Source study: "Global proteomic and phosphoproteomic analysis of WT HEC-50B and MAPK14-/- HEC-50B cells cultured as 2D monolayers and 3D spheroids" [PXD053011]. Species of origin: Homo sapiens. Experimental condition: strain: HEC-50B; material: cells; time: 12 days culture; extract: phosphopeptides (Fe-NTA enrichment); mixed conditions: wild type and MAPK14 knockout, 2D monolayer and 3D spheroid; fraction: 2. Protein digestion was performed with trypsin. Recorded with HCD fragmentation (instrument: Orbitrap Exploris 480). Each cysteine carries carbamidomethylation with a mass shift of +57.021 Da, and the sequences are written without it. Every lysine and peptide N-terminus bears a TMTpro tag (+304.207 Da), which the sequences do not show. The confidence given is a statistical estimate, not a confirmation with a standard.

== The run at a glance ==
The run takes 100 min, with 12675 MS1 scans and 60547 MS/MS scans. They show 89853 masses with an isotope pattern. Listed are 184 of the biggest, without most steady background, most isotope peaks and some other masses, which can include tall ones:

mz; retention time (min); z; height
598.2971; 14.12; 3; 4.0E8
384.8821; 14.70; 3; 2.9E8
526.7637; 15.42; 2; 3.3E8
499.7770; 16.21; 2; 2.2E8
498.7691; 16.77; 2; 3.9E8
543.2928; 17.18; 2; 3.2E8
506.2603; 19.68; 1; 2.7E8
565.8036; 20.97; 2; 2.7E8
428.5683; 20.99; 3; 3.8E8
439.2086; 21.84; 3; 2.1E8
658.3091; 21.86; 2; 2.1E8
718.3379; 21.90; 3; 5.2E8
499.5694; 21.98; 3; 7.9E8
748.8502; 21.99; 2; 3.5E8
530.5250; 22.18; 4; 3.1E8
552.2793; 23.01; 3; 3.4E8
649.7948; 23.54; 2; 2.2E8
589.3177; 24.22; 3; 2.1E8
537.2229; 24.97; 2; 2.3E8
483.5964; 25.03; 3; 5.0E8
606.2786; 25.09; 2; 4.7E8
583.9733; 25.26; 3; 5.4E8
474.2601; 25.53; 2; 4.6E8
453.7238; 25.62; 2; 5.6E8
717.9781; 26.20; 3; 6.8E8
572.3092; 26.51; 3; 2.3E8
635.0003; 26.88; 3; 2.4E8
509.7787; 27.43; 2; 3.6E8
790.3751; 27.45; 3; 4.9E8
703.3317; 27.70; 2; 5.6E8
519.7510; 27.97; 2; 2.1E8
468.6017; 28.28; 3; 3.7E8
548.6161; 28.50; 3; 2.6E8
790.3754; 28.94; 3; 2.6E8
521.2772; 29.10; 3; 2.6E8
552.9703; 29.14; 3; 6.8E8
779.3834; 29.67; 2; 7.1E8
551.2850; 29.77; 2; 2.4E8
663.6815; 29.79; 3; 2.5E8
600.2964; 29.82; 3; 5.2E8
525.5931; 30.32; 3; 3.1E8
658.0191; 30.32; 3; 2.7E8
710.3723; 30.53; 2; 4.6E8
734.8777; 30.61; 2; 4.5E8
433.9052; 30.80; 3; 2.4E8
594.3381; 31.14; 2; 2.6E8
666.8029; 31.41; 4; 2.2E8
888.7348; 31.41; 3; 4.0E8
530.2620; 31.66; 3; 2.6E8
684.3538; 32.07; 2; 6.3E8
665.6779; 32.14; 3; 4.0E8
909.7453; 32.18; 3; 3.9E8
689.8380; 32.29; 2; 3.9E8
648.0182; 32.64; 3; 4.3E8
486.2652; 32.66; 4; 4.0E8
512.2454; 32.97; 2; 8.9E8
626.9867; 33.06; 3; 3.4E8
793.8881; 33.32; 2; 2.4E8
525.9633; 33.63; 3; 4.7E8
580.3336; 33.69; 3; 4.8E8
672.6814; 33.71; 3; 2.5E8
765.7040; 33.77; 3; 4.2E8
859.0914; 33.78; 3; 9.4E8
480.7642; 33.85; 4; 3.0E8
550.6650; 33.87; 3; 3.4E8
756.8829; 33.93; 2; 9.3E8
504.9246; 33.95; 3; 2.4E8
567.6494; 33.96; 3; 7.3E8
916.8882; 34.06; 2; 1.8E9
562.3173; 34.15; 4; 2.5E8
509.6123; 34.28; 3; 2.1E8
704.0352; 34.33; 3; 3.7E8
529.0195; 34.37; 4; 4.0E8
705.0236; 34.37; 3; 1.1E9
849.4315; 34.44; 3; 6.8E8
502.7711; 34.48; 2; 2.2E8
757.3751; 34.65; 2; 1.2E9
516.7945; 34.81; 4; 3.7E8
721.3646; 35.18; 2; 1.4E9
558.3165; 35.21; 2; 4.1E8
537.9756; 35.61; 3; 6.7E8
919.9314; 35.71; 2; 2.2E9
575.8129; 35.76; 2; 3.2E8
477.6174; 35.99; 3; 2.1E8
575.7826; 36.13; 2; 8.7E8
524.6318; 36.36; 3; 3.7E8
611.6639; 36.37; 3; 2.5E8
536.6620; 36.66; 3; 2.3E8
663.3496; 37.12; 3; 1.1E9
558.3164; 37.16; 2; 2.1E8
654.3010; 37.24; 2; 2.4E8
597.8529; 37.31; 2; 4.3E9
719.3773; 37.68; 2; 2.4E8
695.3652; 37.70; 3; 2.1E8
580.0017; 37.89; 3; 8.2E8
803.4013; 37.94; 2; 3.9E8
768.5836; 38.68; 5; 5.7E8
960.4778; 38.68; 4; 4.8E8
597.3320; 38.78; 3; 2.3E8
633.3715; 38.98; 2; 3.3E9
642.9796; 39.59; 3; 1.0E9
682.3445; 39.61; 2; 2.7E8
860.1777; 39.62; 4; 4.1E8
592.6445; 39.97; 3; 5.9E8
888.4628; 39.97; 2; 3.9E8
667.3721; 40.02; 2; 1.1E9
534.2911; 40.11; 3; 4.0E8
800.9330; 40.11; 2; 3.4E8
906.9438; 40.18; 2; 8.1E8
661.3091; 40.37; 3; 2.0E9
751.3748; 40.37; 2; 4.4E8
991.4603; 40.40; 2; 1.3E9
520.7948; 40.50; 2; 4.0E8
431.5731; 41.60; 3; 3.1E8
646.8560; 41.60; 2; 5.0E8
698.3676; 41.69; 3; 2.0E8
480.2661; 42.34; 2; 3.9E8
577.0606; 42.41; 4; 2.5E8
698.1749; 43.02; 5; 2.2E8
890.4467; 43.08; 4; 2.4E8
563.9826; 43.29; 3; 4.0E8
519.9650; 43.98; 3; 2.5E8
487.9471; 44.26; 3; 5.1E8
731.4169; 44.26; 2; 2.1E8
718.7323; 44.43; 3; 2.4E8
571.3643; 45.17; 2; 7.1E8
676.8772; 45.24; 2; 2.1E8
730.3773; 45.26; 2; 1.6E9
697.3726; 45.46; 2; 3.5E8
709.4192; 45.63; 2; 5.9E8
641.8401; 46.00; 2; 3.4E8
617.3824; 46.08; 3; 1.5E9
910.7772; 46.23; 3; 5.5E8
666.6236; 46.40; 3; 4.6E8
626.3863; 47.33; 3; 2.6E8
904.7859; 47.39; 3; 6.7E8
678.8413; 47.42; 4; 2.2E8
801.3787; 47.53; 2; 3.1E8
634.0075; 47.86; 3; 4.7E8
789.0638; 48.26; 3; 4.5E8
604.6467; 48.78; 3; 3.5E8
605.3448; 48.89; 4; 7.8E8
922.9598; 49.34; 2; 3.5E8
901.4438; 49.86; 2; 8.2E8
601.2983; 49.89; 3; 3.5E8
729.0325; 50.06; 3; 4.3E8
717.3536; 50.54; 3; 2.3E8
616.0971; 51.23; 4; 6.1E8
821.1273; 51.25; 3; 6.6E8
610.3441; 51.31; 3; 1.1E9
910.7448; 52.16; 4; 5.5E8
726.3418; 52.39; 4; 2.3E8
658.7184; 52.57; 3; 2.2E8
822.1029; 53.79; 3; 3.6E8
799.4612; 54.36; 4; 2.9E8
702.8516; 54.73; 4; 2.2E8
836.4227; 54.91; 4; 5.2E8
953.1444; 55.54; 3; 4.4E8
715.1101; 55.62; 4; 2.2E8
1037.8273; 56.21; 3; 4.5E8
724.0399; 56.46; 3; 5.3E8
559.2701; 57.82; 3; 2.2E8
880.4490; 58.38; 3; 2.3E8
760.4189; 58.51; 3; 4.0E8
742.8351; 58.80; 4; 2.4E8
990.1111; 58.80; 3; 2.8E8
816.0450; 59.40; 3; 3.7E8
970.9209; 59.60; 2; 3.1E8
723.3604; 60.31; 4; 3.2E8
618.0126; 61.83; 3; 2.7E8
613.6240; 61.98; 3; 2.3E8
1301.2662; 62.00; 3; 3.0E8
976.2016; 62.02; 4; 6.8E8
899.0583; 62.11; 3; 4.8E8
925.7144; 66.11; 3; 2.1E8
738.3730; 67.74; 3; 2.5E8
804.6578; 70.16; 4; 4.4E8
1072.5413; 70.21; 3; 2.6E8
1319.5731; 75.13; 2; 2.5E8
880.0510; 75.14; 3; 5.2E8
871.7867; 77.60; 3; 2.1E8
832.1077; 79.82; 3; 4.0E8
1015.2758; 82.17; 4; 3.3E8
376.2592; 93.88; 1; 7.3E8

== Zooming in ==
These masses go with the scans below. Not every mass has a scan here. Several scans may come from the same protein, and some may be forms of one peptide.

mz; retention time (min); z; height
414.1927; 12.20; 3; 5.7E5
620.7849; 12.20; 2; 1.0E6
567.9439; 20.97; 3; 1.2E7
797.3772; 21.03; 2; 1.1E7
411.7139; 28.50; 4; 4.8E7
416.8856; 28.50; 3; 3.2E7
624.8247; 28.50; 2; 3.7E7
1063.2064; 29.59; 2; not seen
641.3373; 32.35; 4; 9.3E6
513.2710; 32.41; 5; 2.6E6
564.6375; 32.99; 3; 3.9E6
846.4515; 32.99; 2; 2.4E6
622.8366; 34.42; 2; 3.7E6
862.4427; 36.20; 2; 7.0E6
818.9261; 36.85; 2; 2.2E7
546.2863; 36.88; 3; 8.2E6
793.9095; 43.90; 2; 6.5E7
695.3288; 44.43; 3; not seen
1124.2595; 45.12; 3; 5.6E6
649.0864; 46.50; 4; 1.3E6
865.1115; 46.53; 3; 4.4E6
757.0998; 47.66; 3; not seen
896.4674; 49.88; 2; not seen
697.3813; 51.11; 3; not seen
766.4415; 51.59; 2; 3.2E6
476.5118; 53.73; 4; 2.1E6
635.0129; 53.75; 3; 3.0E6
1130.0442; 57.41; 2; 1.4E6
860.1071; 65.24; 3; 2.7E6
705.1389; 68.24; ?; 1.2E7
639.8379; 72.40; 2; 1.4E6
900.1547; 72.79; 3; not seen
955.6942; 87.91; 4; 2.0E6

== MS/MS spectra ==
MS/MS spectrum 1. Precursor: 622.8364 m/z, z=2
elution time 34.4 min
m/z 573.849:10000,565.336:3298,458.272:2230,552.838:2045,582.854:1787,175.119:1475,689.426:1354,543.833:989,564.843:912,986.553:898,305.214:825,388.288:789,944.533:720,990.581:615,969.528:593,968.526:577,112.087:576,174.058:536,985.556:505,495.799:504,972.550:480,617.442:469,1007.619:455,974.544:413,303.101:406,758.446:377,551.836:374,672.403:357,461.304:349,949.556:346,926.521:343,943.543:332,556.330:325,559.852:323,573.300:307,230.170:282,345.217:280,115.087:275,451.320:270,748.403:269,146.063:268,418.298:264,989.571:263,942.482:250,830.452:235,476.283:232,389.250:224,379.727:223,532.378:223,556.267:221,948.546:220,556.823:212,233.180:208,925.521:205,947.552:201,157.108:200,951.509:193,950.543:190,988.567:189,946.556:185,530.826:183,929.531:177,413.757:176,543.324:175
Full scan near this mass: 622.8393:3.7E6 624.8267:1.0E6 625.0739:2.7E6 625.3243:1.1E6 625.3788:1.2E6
Sequence: LRDS[Phospho]ITR
Match confidence: secure, 98%
Protein: Phosphoinositide 3-kinase adapter protein 1 (PIK3AP1, Q6ZUJ8)
Identified fragments:
imm R-NH3: 112.087
y1-H2O: 157.108
y1: 175.119
whole tag: 305.214
b4-H3PO4++: 379.727
y3: 389.250
b1: 418.298
y4-H3PO4: 458.272
y5-H3PO4: 573.300
precursor-H3PO4++: 573.849
b3-NH3: 672.403
b3: 689.426
b4-H3PO4: 758.446

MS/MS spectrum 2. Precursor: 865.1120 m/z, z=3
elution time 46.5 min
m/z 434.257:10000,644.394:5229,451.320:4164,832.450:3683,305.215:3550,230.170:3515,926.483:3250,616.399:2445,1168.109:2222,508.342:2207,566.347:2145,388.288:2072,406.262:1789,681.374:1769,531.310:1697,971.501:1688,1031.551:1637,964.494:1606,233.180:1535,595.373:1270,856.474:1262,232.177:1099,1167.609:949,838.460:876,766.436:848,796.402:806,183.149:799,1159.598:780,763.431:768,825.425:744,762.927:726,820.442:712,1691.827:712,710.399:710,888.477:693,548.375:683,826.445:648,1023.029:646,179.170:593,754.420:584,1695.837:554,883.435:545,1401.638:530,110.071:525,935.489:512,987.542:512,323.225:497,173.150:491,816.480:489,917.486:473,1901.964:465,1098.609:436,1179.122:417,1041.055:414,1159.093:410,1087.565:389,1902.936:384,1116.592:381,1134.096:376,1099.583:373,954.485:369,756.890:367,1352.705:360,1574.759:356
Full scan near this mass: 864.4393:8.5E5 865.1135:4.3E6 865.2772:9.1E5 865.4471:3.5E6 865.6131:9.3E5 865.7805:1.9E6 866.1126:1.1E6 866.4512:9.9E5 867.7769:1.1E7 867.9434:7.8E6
Sequence: EPIPDDQKVS[Phospho]DDDK
Match confidence: secure, 99%
Protein: Protein LYRIC (MTDH, Q86UE4)
Identified fragments:
whole tag: 305.215
a1: 406.262
b1: 434.257
y1: 451.320
b2: 531.310
y2: 566.347
a3: 616.399
b3: 644.394
y3: 681.374
y8-H3PO4++: 762.927
y8-H3PO4++ isotope: 763.431
b8++: 766.436
y4: 796.402
y9-H3PO4++: 820.442
precursor-H3PO4+++: 832.450
b5-H2O: 838.460
b5: 856.474
internal PDDQK: 888.477
y11-H3PO4++: 926.483
y6-H3PO4: 964.494
b6: 971.501
internal PDDQKV: 987.542
b13-H3PO4++: 1023.029
y13-H3PO4++: 1031.551

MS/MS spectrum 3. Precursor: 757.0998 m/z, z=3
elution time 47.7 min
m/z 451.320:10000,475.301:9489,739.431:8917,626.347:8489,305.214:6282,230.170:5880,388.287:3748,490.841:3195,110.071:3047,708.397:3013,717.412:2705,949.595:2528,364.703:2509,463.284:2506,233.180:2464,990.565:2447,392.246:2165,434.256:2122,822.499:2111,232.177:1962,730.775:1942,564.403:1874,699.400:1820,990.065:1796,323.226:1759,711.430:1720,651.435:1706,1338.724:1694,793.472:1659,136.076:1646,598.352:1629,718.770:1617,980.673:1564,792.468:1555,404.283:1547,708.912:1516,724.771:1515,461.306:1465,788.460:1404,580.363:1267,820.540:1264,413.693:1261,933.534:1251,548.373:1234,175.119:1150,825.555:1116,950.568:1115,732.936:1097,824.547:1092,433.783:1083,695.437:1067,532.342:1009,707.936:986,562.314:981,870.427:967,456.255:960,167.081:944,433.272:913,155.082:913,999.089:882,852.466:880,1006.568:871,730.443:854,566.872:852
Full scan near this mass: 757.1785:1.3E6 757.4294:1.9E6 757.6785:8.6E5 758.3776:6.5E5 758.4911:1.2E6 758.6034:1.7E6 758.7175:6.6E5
Sequence: SAYLPGQTS[Phospho]PKK
Match confidence: probable, 90%
Next best: SAYLPGQT[Phospho]SPKK [outside chance, 10%]
These differ only in where the modification sits.
Protein: BTB/POZ domain-containing protein 7 (BTBD7, Q9P203)
Identified fragments for the leading candidate:
imm Y: 136.076
whole tag: 305.214
b1: 392.246
y1: 451.320
b2: 463.284
y3++: 490.841
a3: 598.352
b3: 626.347
y7-H2O++: 708.397
b4: 739.431
y3: 980.673

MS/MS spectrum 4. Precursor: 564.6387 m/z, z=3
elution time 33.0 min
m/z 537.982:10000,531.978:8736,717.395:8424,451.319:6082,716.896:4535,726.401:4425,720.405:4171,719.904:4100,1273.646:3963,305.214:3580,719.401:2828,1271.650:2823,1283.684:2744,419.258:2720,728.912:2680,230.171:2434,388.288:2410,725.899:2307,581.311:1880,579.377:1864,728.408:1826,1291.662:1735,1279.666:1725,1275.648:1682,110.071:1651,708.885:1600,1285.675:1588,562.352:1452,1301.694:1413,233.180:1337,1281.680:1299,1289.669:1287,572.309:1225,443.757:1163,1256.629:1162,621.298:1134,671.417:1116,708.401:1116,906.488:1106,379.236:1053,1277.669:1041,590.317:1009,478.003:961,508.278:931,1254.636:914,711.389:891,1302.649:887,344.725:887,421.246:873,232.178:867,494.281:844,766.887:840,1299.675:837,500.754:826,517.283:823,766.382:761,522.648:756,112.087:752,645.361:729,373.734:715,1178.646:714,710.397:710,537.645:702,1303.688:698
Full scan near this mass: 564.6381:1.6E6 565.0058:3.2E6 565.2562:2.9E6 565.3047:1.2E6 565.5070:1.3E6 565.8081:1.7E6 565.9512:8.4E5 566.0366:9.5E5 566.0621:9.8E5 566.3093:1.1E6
Sequence: NLRS[Phospho]EEQK
Match confidence: secure, 99%
Protein: Protein LYRIC (MTDH, Q86UE4)
Identified fragments:
imm R-NH3: 112.087
whole tag: 305.214
b3++: 344.725
b4-H3PO4++: 379.236
b1: 419.258
b5-H3PO4++: 443.757
y1: 451.319
b6-H3PO4++: 508.278
precursor-H3PO4+++: 531.978
y2-NH3: 562.352
b7-H3PO4++: 572.309
y2: 579.377
b7++: 621.298
b3-NH3: 671.417
y5-H3PO4: 906.488
y7-NH3: 1256.629
y7: 1273.646

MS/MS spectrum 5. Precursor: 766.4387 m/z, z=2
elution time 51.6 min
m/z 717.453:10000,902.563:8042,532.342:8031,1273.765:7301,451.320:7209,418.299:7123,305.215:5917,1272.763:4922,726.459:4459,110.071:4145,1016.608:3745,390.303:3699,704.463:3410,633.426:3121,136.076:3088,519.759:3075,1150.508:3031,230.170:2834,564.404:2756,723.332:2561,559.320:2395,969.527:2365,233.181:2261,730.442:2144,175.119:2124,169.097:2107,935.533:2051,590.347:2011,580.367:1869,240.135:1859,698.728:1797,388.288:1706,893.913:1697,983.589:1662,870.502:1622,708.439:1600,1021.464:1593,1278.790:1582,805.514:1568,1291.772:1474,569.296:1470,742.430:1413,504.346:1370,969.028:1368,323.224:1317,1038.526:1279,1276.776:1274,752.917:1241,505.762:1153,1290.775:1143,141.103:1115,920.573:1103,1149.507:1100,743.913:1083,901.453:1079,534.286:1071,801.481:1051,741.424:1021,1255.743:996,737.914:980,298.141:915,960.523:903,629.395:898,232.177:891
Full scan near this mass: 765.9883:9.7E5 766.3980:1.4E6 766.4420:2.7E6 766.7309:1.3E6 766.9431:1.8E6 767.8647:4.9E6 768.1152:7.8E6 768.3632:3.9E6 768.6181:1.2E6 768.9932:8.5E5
Sequence: INPTAS[Phospho]LK
Match confidence: secure, 98%
Protein: Formin-1 (FMN1, Q68DA7)
Identified fragments:
whole tag: 305.215
a1: 390.303
b1: 418.299
y1: 451.320
a2: 504.346
b2: 532.342
y2: 564.404
b3: 629.395
y3-H3PO4: 633.426
y4-H3PO4: 704.463
precursor-H3PO4++: 717.453
b4: 730.442
b5: 801.481
y5-H3PO4: 805.514
b6-H3PO4: 870.502
y6-H3PO4: 902.563
b7-H3PO4: 983.589
y7-H3PO4: 1016.608

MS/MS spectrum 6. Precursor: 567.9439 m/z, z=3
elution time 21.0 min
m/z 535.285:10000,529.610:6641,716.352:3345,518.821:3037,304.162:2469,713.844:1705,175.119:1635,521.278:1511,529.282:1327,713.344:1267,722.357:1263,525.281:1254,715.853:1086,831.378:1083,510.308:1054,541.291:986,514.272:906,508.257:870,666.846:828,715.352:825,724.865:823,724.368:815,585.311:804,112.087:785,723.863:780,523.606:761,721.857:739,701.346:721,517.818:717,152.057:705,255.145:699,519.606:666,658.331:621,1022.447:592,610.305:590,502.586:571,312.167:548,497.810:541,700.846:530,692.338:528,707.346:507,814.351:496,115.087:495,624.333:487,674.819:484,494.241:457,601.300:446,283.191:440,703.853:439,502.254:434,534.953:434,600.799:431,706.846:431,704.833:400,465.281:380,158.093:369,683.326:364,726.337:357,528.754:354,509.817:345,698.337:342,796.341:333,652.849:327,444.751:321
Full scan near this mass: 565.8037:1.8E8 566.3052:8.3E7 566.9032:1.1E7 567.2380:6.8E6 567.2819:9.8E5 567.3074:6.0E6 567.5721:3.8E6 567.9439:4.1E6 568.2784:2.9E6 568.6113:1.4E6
Sequence: RSS[Phospho]RDMAGGAGPR
Match confidence: favoured, 70%
Next best: RS[Phospho]SRDMAGGAGPR [outside chance, 25%]
These differ only in where the modification sits.
Protein: Kinesin light chain 2 (KLC2, Q9H0B6)
Identified fragments for the leading candidate:
imm R-NH3: 112.087
y1-NH3: 158.093
y1: 175.119
y2-NH3: 255.145
y3-NH3: 312.167
b5-H3PO4++: 444.751
y10++: 494.241
y6: 514.272
y11-H3PO4++: 528.754
precursor-H3PO4+++: 535.285
y7: 585.311
b11-H3PO4++: 666.846
b3: 715.352
y8: 716.352
y9-NH3: 814.351
y9: 831.378

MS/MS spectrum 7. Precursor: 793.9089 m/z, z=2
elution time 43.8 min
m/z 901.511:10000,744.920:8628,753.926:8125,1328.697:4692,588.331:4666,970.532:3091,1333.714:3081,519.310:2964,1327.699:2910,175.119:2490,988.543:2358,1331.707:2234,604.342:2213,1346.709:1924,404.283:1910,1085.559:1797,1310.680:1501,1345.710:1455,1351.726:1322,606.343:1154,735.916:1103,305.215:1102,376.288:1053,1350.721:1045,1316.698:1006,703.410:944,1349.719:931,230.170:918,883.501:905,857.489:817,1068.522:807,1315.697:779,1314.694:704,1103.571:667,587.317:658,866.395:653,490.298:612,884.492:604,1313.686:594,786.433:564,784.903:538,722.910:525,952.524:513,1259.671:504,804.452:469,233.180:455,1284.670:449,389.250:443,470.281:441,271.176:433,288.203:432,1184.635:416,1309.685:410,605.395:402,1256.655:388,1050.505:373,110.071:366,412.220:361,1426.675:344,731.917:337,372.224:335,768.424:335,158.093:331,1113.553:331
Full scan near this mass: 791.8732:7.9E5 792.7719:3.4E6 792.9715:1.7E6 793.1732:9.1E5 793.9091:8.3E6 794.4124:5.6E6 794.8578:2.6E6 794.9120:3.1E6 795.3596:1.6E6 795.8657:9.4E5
Sequence: VDS[Phospho]PTVNTTLR
Match confidence: secure, 99%
Protein: Kinesin light chain 2 (KLC2, Q9H0B6)
Identified fragments:
y1-NH3: 158.093
y1: 175.119
y2-NH3: 271.176
y2: 288.203
whole tag: 305.215
y3-NH3: 372.224
a1: 376.288
y3: 389.250
b1: 404.283
internal PTVN: 412.220
y4: 490.298
b2: 519.310
y5-NH3: 587.317
b3-H3PO4: 588.331
y5: 604.342
y6: 703.410
precursor-H3PO4++: 744.920
precursor-H2O++: 784.903
b5-H3PO4: 786.433
y7: 804.452
b5-H2O: 866.395
y8-H2O: 883.501
y8-NH3: 884.492
y8: 901.511
y9-H3PO4: 970.532
y9-H2O: 1050.505
y10-H3PO4: 1085.559

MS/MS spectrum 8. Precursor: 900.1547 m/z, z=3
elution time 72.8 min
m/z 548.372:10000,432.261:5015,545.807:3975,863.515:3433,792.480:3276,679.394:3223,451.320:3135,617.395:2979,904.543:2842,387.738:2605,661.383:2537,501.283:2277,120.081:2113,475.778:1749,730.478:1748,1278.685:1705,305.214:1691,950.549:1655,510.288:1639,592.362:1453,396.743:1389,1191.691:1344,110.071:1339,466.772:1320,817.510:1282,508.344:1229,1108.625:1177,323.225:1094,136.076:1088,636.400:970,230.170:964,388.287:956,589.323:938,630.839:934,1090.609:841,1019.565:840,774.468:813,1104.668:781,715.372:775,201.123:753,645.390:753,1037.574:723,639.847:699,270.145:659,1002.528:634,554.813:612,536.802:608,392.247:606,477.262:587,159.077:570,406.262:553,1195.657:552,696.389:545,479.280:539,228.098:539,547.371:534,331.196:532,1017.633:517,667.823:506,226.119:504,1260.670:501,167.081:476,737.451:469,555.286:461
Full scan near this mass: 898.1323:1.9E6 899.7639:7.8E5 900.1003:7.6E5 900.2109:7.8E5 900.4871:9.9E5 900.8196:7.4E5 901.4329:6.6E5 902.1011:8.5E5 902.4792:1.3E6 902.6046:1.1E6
Sequence: SSLSLASSASTISSLSSLS[Phospho]PK
Match confidence: secure, 99%
Protein: Pleckstrin homology domain-containing family A member 4 (PLEKHA4, Q9H4M7)
Identified fragments:
internal AS: 159.077
internal SL: 201.123
whole tag: 305.214
b1: 392.247
y1: 451.320
b2: 479.280
y2: 548.372
b3: 592.362
y3-H3PO4: 617.395
b4-H2O: 661.383
b4: 679.394
y3: 715.372
y4-H3PO4: 730.478
b5-H2O: 774.468
b5: 792.480
y5-H3PO4: 817.510
b6: 863.515
y6-H3PO4: 904.543
b7: 950.549
y6: 1002.528
y7-H3PO4: 1017.633
b8-H2O: 1019.565
b8: 1037.574
b9-H2O: 1090.609
y8-H3PO4: 1104.668
b9: 1108.625
y9-H3PO4: 1191.691
b10: 1195.657
b11-H2O: 1278.685

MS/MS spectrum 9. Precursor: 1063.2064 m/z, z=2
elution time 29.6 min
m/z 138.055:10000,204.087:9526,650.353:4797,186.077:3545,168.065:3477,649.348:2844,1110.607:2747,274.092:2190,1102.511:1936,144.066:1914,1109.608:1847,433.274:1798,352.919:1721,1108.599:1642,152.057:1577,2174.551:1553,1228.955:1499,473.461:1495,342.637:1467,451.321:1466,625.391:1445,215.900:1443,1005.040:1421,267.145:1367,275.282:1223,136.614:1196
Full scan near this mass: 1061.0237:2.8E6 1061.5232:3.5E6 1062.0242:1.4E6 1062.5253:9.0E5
Sequence: not identified

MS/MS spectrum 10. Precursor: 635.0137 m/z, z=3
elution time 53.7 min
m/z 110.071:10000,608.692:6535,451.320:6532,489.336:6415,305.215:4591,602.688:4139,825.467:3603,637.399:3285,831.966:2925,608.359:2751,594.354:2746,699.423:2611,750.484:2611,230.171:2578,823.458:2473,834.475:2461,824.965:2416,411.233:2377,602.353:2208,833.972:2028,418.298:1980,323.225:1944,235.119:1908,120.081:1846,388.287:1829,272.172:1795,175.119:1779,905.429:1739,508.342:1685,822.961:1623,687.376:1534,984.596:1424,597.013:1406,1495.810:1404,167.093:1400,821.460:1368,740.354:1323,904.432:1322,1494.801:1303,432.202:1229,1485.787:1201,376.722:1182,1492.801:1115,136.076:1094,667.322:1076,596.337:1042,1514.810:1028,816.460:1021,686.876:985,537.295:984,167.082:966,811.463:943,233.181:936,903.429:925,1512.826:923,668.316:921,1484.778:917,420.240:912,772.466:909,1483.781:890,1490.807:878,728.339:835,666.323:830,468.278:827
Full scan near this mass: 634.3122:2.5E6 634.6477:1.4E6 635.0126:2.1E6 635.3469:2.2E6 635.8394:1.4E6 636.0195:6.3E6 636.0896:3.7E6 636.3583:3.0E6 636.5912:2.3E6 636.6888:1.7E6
Sequence: SGFRS[Phospho]PHLWK
Match confidence: secure, 99%
Protein: Tyrosine-protein kinase ABL1 (ABL1, P00519)
Identified fragments:
imm H: 110.071
imm F: 120.081
whole tag: 305.215
b4++: 376.722
b5-H3PO4++: 411.233
y1: 451.320
b3: 596.337
precursor-H3PO4+++: 602.353
precursor-H3PO4+++ isotope: 602.688
y2: 637.399
y3: 750.484
b5-H3PO4: 821.460
y5: 984.596

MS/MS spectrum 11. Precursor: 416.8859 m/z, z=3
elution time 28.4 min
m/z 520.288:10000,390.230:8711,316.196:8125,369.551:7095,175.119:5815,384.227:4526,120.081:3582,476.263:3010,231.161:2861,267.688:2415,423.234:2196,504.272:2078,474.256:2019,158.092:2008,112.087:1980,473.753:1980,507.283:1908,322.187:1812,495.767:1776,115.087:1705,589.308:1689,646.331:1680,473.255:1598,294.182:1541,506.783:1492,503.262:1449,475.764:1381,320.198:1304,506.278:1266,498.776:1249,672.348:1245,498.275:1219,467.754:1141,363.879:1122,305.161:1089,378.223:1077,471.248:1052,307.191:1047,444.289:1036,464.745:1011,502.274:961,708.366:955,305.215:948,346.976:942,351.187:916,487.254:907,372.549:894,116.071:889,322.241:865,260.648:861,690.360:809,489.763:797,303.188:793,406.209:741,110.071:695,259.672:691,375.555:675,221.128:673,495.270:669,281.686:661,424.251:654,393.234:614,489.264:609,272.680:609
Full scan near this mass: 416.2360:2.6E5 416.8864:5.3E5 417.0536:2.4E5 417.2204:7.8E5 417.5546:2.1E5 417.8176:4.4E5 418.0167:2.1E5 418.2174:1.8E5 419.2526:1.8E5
Sequence: RTS[Phospho]PTFR
Match confidence: probable, 95%
Protein: Large ribosomal subunit protein uL23 (RPL23A, P62750)
Identified fragments:
imm R-NH3: 112.087
imm F: 120.081
y1-NH3: 158.092
y1: 175.119
b1++: 231.161
y4++: 260.648
b2-H2O++: 272.680
b2++: 281.686
y2-NH3: 305.161
whole tag: 305.215
b3-H3PO4++: 316.196
y2: 322.187
precursor-H3PO4+++: 384.227
y3-NH3: 406.209
y3: 423.234
y4-H2O: 502.274
y4-NH3: 503.262
y4: 520.288
y5-H3PO4: 589.308
y6-H3PO4: 690.360

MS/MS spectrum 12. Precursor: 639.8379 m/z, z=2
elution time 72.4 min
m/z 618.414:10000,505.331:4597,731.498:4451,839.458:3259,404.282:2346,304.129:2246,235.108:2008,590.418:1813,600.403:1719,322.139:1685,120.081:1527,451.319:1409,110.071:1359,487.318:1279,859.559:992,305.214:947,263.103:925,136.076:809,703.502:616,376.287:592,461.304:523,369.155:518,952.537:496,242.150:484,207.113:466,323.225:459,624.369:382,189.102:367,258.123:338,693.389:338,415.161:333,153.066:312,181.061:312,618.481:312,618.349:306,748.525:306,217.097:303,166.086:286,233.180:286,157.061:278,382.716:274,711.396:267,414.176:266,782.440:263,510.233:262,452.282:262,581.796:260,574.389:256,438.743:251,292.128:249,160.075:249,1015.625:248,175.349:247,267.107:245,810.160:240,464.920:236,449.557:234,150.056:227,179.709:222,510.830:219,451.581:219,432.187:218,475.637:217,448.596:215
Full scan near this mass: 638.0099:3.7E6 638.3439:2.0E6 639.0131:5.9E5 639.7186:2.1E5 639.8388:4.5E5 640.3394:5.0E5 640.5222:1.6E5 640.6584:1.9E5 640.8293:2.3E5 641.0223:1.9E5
Sequence: VTLLQSS[Phospho]F
Match confidence: favoured, 75%
Next best: VTLLQS[Phospho]SF [outside chance, 25%]
These differ only in where the modification sits.
Protein: Pleckstrin homology domain-containing family A member 4 (PLEKHA4, Q9H4M7)
Identified fragments for the leading candidate:
imm F: 120.081
y1: 166.086
y2-H3PO4: 235.108
internal LQ: 242.150
whole tag: 305.214
y3-H3PO4: 322.139
a1: 376.287
b1: 404.282
b2-H2O: 487.318
b2: 505.331
a3: 590.418
b3-H2O: 600.403
b3: 618.414
a4: 703.502
b4: 731.498
b5: 859.559

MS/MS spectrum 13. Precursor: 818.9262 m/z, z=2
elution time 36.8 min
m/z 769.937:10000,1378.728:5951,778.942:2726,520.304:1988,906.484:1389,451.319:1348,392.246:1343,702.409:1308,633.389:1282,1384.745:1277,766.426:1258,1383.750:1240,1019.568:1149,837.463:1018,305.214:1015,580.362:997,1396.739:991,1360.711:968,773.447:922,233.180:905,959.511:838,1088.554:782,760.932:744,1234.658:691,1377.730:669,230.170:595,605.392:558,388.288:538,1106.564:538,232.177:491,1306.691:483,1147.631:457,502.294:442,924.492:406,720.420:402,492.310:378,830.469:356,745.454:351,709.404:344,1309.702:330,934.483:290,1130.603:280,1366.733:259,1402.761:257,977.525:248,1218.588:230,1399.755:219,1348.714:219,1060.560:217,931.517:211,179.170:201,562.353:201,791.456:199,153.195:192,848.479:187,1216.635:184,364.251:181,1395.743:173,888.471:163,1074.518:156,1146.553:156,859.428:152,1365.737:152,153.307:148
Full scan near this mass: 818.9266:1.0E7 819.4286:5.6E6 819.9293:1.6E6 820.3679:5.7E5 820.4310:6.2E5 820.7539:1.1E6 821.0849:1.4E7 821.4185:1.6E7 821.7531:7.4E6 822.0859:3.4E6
Sequence: SQIS[Phospho]AGEEK
Match confidence: secure, 99%
Protein: Protein LYRIC (MTDH, Q86UE4)
Identified fragments:
whole tag: 305.214
a1: 364.251
b1: 392.246
y1: 451.319
a2: 492.310
b2-H2O: 502.294
b2: 520.304
y2-H2O: 562.353
y2: 580.362
a3: 605.392
b3: 633.389
b4-H3PO4: 702.409
y3: 709.404
y4: 766.426
precursor-H3PO4++: 769.937
b5-H3PO4: 773.447
b6-H3PO4: 830.469
y5: 837.463
y6-H3PO4: 906.484
b7-H3PO4: 959.511
y7-H3PO4: 1019.568
b8-H3PO4: 1088.554
y8-H3PO4: 1147.631

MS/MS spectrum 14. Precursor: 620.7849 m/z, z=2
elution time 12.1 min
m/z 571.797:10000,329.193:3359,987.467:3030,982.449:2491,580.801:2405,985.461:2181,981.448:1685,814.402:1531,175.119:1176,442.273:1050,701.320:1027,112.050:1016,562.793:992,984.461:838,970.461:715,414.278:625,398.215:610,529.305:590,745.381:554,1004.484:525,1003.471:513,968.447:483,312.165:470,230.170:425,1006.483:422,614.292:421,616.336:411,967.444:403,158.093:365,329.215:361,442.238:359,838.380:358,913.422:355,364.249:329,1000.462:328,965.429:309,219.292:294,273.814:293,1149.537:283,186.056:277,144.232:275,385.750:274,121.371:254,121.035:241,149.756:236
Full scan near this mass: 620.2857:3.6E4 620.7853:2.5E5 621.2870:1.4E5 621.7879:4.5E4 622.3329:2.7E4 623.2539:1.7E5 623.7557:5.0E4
Sequence: HSSES[Phospho]PGR
Match confidence: secure, 99%
Protein: Tyrosine-protein kinase ABL1 (ABL1, P00519)
Identified fragments:
y1-NH3: 158.093
y1: 175.119
y3-NH3: 312.165
y3: 329.193
y4-H3PO4: 398.215
a1: 414.278
b1: 442.273
b2: 529.305
precursor-H3PO4++: 571.797
y6-H3PO4: 614.292
b3: 616.336
y7-H3PO4: 701.320
b4: 745.381
b5-H3PO4: 814.402

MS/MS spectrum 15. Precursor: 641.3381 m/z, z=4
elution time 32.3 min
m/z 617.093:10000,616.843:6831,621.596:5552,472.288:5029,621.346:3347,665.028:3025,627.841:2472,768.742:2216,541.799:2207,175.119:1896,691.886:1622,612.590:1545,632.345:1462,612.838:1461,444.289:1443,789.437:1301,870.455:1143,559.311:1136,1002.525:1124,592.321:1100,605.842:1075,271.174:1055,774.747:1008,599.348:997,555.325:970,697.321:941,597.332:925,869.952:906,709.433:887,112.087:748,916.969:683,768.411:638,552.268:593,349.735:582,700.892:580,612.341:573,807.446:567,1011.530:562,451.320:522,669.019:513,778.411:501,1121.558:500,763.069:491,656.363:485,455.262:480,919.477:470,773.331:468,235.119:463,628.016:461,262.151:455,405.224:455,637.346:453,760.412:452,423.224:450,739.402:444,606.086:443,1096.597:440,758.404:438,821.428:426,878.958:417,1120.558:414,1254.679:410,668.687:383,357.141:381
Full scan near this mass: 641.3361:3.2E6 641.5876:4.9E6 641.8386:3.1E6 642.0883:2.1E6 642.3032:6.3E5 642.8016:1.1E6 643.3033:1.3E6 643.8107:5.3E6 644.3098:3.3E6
Sequence: RPPAPSGDTAPPARPHT[Phospho]PLSR
Match confidence: secure, 99%
Protein: Pleckstrin homology domain-containing family A member 4 (PLEKHA4, Q9H4M7)
Identified fragments:
imm R-NH3: 112.087
y1: 175.119
y2: 262.151
b2-NH3++: 271.174
internal PSGD: 357.141
y4-NH3: 455.262
y4: 472.288
b8++: 541.799
y5-H3PO4: 555.325
b14+++: 559.311
b9++: 592.321
y11-H3PO4++: 605.842
precursor-H3PO4++++: 616.843
precursor-H3PO4++++ isotope: 617.093
b10++: 627.841
b16+++: 637.346
internal PPARPH: 656.363
y13-H3PO4++: 691.886
b4-NH3: 709.433
b13++: 760.412
y6-NH3: 773.331
y7-H3PO4: 789.437
y16-H3PO4++: 821.428
y17-H3PO4++: 869.952
y17-H3PO4++ isotope: 870.455
y20-H3PO4++: 1002.525
b10: 1254.679

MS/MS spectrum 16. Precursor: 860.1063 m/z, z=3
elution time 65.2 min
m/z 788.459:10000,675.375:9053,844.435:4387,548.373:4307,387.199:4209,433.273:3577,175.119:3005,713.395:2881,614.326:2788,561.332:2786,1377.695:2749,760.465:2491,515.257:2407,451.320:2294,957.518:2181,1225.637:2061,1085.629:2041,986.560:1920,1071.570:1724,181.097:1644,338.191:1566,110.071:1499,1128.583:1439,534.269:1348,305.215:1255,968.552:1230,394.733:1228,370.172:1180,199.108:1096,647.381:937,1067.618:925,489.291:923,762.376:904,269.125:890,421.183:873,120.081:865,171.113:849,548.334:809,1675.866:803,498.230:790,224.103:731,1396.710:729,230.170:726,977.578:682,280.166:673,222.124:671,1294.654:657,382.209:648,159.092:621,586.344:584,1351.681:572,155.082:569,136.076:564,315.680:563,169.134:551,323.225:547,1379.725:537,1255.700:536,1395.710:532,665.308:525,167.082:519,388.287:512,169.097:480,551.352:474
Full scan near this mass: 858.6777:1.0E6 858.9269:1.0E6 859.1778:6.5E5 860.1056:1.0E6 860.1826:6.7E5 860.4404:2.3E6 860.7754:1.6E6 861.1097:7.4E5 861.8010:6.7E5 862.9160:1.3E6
Sequence: QQNLPTVTS[Phospho]PGNLMVVQPDR
Match confidence: probable, 95%
Protein: Phosphoinositide 3-kinase adapter protein 1 (PIK3AP1, Q6ZUJ8)
Identified fragments:
internal PG: 155.082
internal PT-CO: 171.113
y1: 175.119
internal PT-H2O: 181.097
internal PT: 199.108
internal PGN: 269.125
whole tag: 305.215
y3-NH3: 370.172
internal PGNL: 382.209
y3: 387.199
b1: 433.273
y4-NH3: 498.230
y4: 515.257
b2: 561.332
y5: 614.326
a3: 647.381
b3: 675.375
y6: 713.395
a4: 760.465
b4: 788.459
y7: 844.435
y8: 957.518
b6-H2O: 968.552
b6: 986.560
b7-H2O: 1067.618
y9: 1071.570
b7: 1085.629
y10: 1128.583
y11: 1225.637
b9-H3PO4: 1255.700
y12-H3PO4: 1294.654
y13-H3PO4: 1395.710
y13-H3PO4 isotope: 1396.710

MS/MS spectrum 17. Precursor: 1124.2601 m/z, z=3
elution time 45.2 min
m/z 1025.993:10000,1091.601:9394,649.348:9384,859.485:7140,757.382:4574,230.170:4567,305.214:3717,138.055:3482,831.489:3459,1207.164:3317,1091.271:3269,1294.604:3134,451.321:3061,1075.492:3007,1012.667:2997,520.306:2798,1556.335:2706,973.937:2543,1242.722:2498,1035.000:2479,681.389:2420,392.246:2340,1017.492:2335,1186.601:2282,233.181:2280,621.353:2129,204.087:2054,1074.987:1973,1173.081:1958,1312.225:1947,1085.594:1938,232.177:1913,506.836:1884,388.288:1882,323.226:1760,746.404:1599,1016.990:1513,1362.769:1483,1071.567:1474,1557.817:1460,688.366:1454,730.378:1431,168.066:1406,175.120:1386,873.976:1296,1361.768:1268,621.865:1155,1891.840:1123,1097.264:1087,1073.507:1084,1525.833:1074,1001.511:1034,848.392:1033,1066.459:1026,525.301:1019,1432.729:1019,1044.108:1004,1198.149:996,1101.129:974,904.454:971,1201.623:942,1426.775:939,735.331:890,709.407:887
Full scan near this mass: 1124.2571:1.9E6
Sequence: SQEPIPDDQKVS[Phospho]DDDKEK as its M+1 isotope
Match confidence: secure, 99%
Protein: Protein LYRIC (MTDH, Q86UE4)
Identified fragments:
whole tag: 305.214
b1: 392.246
y1: 451.321
y3++: 506.836
b2: 520.306
a3: 621.353
y5++: 621.865
b3: 649.348
b4: 746.404
a5: 831.489
b5: 859.485
b10++: 873.976
y3: 1012.667
b7: 1071.567
precursor-H3PO4+++: 1091.271
precursor-H3PO4+++ isotope: 1091.601
b8: 1186.601
y13-H3PO4++: 1207.164
y5: 1242.722
y15-H3PO4++: 1312.225
y7-H3PO4: 1426.775
y8-H3PO4: 1525.833

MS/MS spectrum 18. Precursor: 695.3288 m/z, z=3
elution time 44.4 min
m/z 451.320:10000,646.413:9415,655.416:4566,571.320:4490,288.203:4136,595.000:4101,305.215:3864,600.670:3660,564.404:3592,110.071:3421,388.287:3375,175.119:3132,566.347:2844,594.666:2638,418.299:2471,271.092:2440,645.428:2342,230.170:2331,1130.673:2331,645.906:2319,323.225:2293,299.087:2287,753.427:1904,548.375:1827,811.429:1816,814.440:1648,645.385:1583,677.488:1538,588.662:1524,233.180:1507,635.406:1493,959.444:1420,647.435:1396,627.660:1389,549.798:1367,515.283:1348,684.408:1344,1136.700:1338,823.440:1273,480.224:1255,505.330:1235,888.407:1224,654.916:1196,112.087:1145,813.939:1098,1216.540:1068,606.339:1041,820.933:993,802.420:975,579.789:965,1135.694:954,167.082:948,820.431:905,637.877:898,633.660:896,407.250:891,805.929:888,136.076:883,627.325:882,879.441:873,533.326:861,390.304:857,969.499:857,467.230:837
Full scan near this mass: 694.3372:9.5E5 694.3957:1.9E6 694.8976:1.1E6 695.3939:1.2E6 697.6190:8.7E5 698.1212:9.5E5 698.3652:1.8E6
Sequence: unknown

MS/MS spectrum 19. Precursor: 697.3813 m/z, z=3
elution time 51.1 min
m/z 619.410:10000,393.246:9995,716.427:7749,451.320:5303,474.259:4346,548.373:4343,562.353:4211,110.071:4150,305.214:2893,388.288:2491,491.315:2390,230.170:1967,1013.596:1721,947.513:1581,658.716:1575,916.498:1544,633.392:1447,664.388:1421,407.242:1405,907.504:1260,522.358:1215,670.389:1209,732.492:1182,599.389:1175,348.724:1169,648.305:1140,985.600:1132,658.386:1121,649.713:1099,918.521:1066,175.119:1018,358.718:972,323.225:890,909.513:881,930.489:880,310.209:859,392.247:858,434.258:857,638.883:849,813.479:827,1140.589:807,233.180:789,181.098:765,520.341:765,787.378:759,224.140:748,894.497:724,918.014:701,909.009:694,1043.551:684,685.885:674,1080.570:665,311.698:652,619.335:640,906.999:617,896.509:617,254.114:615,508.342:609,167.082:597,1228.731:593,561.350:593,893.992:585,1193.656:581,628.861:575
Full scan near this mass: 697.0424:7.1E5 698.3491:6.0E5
Sequence: EIREDLPVNTS[Phospho]K as its M+1 isotope
Match confidence: uncertain, 45%
Protein: Protein LYRIC (MTDH, Q86UE4), if the peptide is right
Identified fragments:
whole tag: 305.214
b1: 434.258
y1: 451.320
b5++: 474.259
y2-H3PO4: 520.341
b8++: 628.861
precursor-H3PO4+++: 664.388
b9++: 685.885
b5-NH3: 930.489
b5: 947.513

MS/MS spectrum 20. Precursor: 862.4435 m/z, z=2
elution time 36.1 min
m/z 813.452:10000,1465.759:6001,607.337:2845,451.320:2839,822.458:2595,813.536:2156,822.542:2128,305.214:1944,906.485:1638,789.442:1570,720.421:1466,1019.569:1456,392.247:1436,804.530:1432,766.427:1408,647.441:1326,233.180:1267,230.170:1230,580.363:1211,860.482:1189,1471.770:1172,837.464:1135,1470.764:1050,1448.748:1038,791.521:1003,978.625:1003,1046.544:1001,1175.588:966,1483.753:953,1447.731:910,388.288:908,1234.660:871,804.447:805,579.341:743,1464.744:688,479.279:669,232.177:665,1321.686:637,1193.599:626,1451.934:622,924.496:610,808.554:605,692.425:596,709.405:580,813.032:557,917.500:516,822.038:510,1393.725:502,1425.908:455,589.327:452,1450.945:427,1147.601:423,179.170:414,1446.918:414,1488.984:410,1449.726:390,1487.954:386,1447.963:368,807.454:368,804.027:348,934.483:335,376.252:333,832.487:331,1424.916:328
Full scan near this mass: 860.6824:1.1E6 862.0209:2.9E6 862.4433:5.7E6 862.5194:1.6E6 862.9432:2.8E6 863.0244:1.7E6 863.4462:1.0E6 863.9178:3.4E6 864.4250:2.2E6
Against scan 13, the neutral mass is about 87.03 Da heavier. Recurring here: scan 13's b1, y1, y2, y3, y4 and y5. Shifted by that mass: scan 13's b2 to 607.337 (b3 here), b3 to 720.421 (b4 here).
Sequence: SSQIS[Phospho]AGEEK
Match confidence: secure, 99%
Protein: Protein LYRIC (MTDH, Q86UE4)
Identified fragments:
whole tag: 305.214
b1: 392.247
y1: 451.320
b2: 479.279
a3: 579.341
y2: 580.363
b3-H2O: 589.327
b3: 607.337
a4: 692.425
y3: 709.405
b4: 720.421
y4: 766.427
b5-H3PO4: 789.442
precursor-H3PO4++: 813.452
y5: 837.464
b6-H3PO4: 860.482
y6-H3PO4: 906.485
b7-H3PO4: 917.500
y7-H3PO4: 1019.569
b8-H3PO4: 1046.544
b9-H3PO4: 1175.588
y9-H3PO4: 1234.660

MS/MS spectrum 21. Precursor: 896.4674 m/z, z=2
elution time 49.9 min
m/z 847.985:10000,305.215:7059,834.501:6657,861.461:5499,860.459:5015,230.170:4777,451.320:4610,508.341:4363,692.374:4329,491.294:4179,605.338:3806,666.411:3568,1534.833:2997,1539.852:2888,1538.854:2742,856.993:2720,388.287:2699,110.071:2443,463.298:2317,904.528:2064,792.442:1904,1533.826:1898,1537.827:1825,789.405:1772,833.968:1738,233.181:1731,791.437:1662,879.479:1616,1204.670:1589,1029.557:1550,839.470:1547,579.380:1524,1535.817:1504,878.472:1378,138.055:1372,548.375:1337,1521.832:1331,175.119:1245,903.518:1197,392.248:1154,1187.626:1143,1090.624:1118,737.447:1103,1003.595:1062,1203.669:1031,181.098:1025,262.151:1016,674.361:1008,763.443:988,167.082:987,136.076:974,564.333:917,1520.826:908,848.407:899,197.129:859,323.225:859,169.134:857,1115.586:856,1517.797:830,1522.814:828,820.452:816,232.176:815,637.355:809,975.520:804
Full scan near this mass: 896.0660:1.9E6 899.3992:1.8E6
Sequence: WNSVS[Phospho]PASAGK
Match confidence: secure, 99%
Protein: Protein LYRIC (MTDH, Q86UE4)
Identified fragments:
whole tag: 305.215
y1: 451.320
a1: 463.298
b1: 491.294
y2: 508.341
y3: 579.380
b2: 605.338
y4: 666.411
b3-H2O: 674.361
b3: 692.374
y5: 737.447
a4: 763.443
b4: 791.437
y6: 834.501
b5-H3PO4: 860.459
b5-H3PO4 isotope: 861.461
y7-H3PO4: 903.518
b8-H3PO4: 1115.586
y10-H3PO4: 1203.669

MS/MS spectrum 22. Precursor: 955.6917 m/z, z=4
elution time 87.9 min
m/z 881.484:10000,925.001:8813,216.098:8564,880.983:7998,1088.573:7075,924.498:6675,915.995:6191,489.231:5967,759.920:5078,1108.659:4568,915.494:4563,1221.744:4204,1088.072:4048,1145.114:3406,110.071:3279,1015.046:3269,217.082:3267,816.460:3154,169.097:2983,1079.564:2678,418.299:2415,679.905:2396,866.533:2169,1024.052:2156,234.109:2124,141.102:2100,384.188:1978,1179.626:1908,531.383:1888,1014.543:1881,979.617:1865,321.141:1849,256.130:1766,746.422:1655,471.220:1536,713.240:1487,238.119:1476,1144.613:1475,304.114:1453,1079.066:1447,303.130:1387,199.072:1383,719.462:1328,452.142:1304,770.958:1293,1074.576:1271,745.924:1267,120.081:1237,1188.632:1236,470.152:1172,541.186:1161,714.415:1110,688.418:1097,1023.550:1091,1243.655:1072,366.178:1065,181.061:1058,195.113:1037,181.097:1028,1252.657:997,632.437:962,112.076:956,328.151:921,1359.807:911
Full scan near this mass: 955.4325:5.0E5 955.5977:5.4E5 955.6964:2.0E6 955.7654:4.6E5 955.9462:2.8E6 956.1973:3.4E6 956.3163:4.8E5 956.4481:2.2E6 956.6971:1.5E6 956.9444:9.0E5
Sequence: LITSFLELHCLESPTELSQSSDS[Phospho]EAGDPASQS
Match confidence: outside chance, 20%
Next best: LITSFLELHCLESPTELSQSS[Phospho]DSEAGDPASQS [outside chance, 20%]; LITSFLELHCLESPTELSQS[Phospho]SDSEAGDPASQS [outside chance, 20%]; LITSFLELHCLESPTELS[Phospho]QSSDSEAGDPASQS [outside chance, 20%]
These differ only in where the modification sits.
Protein: Cytochrome b-245 chaperone 1 (CYBC1, Q9BQA9)
Identified fragments for the leading candidate:
imm H: 110.071
imm F: 120.081
internal PA-CO: 141.102
internal PA: 169.097
y2-H2O: 216.098
y2-NH3: 217.082
y2: 234.109
internal PAS-H2O: 238.119
internal PAS: 256.130
y3-H2O: 303.130
y3-NH3: 304.114
y3: 321.141
internal PTE: 328.151
internal PASQ: 384.188
b1: 418.299
y5-H2O: 471.220
y5: 489.231
b2: 531.383
b3: 632.437
b9++: 679.905
b4: 719.462
b10++: 759.920
b11++: 816.460
b5: 866.533
b12++: 880.983
b12++ isotope: 881.484
b13-H2O++: 915.494
b13-H2O++ isotope: 915.995
b13++: 924.498
b13++ isotope: 925.001
b6: 979.617
b15-H2O++: 1014.543
b15-H2O++ isotope: 1015.046
b15++: 1023.550
b15++ isotope: 1024.052
b16-H2O++: 1079.066
b16-H2O++ isotope: 1079.564
b16++: 1088.072
b16++ isotope: 1088.573
b7: 1108.659
b17++: 1144.613
b17++ isotope: 1145.114
b8: 1221.744
b19-NH3++: 1243.655

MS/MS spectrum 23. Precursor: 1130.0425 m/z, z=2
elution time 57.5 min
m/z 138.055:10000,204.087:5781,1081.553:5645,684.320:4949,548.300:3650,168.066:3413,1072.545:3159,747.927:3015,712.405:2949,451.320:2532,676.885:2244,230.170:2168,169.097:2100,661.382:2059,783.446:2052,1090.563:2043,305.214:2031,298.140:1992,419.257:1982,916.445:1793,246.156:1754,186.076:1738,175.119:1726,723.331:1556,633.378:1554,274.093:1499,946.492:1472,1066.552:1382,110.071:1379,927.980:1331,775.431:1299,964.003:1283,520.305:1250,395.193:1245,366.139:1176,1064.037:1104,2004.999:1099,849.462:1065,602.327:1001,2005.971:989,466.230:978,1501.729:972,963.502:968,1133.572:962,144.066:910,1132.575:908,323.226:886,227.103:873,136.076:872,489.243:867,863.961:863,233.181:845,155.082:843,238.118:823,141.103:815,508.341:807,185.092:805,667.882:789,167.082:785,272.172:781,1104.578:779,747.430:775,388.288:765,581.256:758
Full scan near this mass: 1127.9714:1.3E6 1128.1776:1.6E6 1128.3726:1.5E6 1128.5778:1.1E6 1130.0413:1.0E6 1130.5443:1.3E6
Sequence: NEINGNWIS[Phospho]ASSINEAR
Match confidence: uncertain, 40%
Next best: NEINGNWISASS[Phospho]INEAR [outside chance, 35%]; NEINGNWISAS[Phospho]SINEAR [outside chance, 25%]
These differ only in where the modification sits.
Protein: Programmed cell death protein 4 (PDCD4, Q53EL6)
Identified fragments for the leading candidate:
y1: 175.119
y2: 246.156
whole tag: 305.214
b1: 419.257
y4: 489.243
a2: 520.305
b2: 548.300
y5: 602.327
b3: 661.382
a4: 747.430
b4: 775.431
y9-H3PO4: 916.445
b6: 946.492
a7: 1104.578
b7: 1132.575
b7 isotope: 1133.572

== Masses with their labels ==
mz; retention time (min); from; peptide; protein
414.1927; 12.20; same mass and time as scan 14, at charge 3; HSSES[Phospho]PGR; ABL1
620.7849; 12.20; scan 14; HSSES[Phospho]PGR; ABL1
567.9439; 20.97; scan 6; RSS[Phospho]RDMAGGAGPR (site uncertain); KLC2
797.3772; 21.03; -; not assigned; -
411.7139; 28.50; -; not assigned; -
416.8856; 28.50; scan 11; RTS[Phospho]PTFR; RPL23A
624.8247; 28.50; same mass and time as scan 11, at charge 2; RTS[Phospho]PTFR; RPL23A
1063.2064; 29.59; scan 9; not assigned; -
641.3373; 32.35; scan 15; RPPAPSGDTAPPARPHT[Phospho]PLSR; PLEKHA4
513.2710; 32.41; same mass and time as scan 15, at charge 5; RPPAPSGDTAPPARPHT[Phospho]PLSR; PLEKHA4
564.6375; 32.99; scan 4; NLRS[Phospho]EEQK; MTDH
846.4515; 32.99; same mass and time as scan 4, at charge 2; NLRS[Phospho]EEQK; MTDH
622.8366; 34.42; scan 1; LRDS[Phospho]ITR; PIK3AP1
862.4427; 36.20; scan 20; SSQIS[Phospho]AGEEK; MTDH
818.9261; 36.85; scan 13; SQIS[Phospho]AGEEK; MTDH
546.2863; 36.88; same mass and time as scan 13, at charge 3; SQIS[Phospho]AGEEK; MTDH
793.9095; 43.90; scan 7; VDS[Phospho]PTVNTTLR; KLC2
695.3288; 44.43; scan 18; not assigned; -
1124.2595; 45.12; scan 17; SQEPIPDDQKVS[Phospho]DDDKEK as its M+1 isotope; MTDH
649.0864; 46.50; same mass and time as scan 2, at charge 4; EPIPDDQKVS[Phospho]DDDK; MTDH
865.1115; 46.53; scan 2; EPIPDDQKVS[Phospho]DDDK; MTDH
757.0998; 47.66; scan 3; SAYLPGQTS[Phospho]PKK (site uncertain); BTBD7
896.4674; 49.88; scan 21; WNSVS[Phospho]PASAGK; MTDH
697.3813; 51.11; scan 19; EIREDLPVNTS[Phospho]K as its M+1 isotope (only a guess); MTDH, if the peptide is right
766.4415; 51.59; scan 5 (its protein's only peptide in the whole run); INPTAS[Phospho]LK; FMN1 (rests on one peptide)
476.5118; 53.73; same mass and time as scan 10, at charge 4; SGFRS[Phospho]PHLWK; ABL1
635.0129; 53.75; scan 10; SGFRS[Phospho]PHLWK; ABL1
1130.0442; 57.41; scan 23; NEINGNWIS[Phospho]ASSINEAR (site uncertain); PDCD4
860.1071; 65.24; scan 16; QQNLPTVTS[Phospho]PGNLMVVQPDR; PIK3AP1
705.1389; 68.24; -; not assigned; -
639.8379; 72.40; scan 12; VTLLQSS[Phospho]F (site uncertain); PLEKHA4
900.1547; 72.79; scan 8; SSLSLASSASTISSLSSLS[Phospho]PK; PLEKHA4
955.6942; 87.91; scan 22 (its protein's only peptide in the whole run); LITSFLELHCLESPTELSQSSDS[Phospho]EAGDPASQS (site uncertain); CYBC1 (rests on one peptide)

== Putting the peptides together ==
- Scans 1 and 16: 2 peptides of Phosphoinositide 3-kinase adapter protein 1 (PIK3AP1, Q6ZUJ8). These scans cover residues 166-185 and 653-659 of its 805 residues.
- Scans 2, 4, 13, 17, 20 and 21: 6 peptides of Protein LYRIC (MTDH, Q86UE4). These scans cover residues 108-115, 294-314 and 415-432 of its 582 residues. Scan 19 may belong here too.
- Scans 6 and 7: 2 peptides of Kinesin light chain 2 (KLC2, Q9H0B6). These scans cover residues 443-453 and 506-518 of its 622 residues.
- Scans 8, 12 and 15: 3 peptides of Pleckstrin homology domain-containing family A member 4 (PLEKHA4, Q9H4M7). These scans cover residues 8-28, 255-275 and 772-779 of its 779 residues.
- Scans 10 and 14: 2 peptides of Tyrosine-protein kinase ABL1 (ABL1, P00519). These scans cover residues 679-688 and 880-887 of its 1130 residues.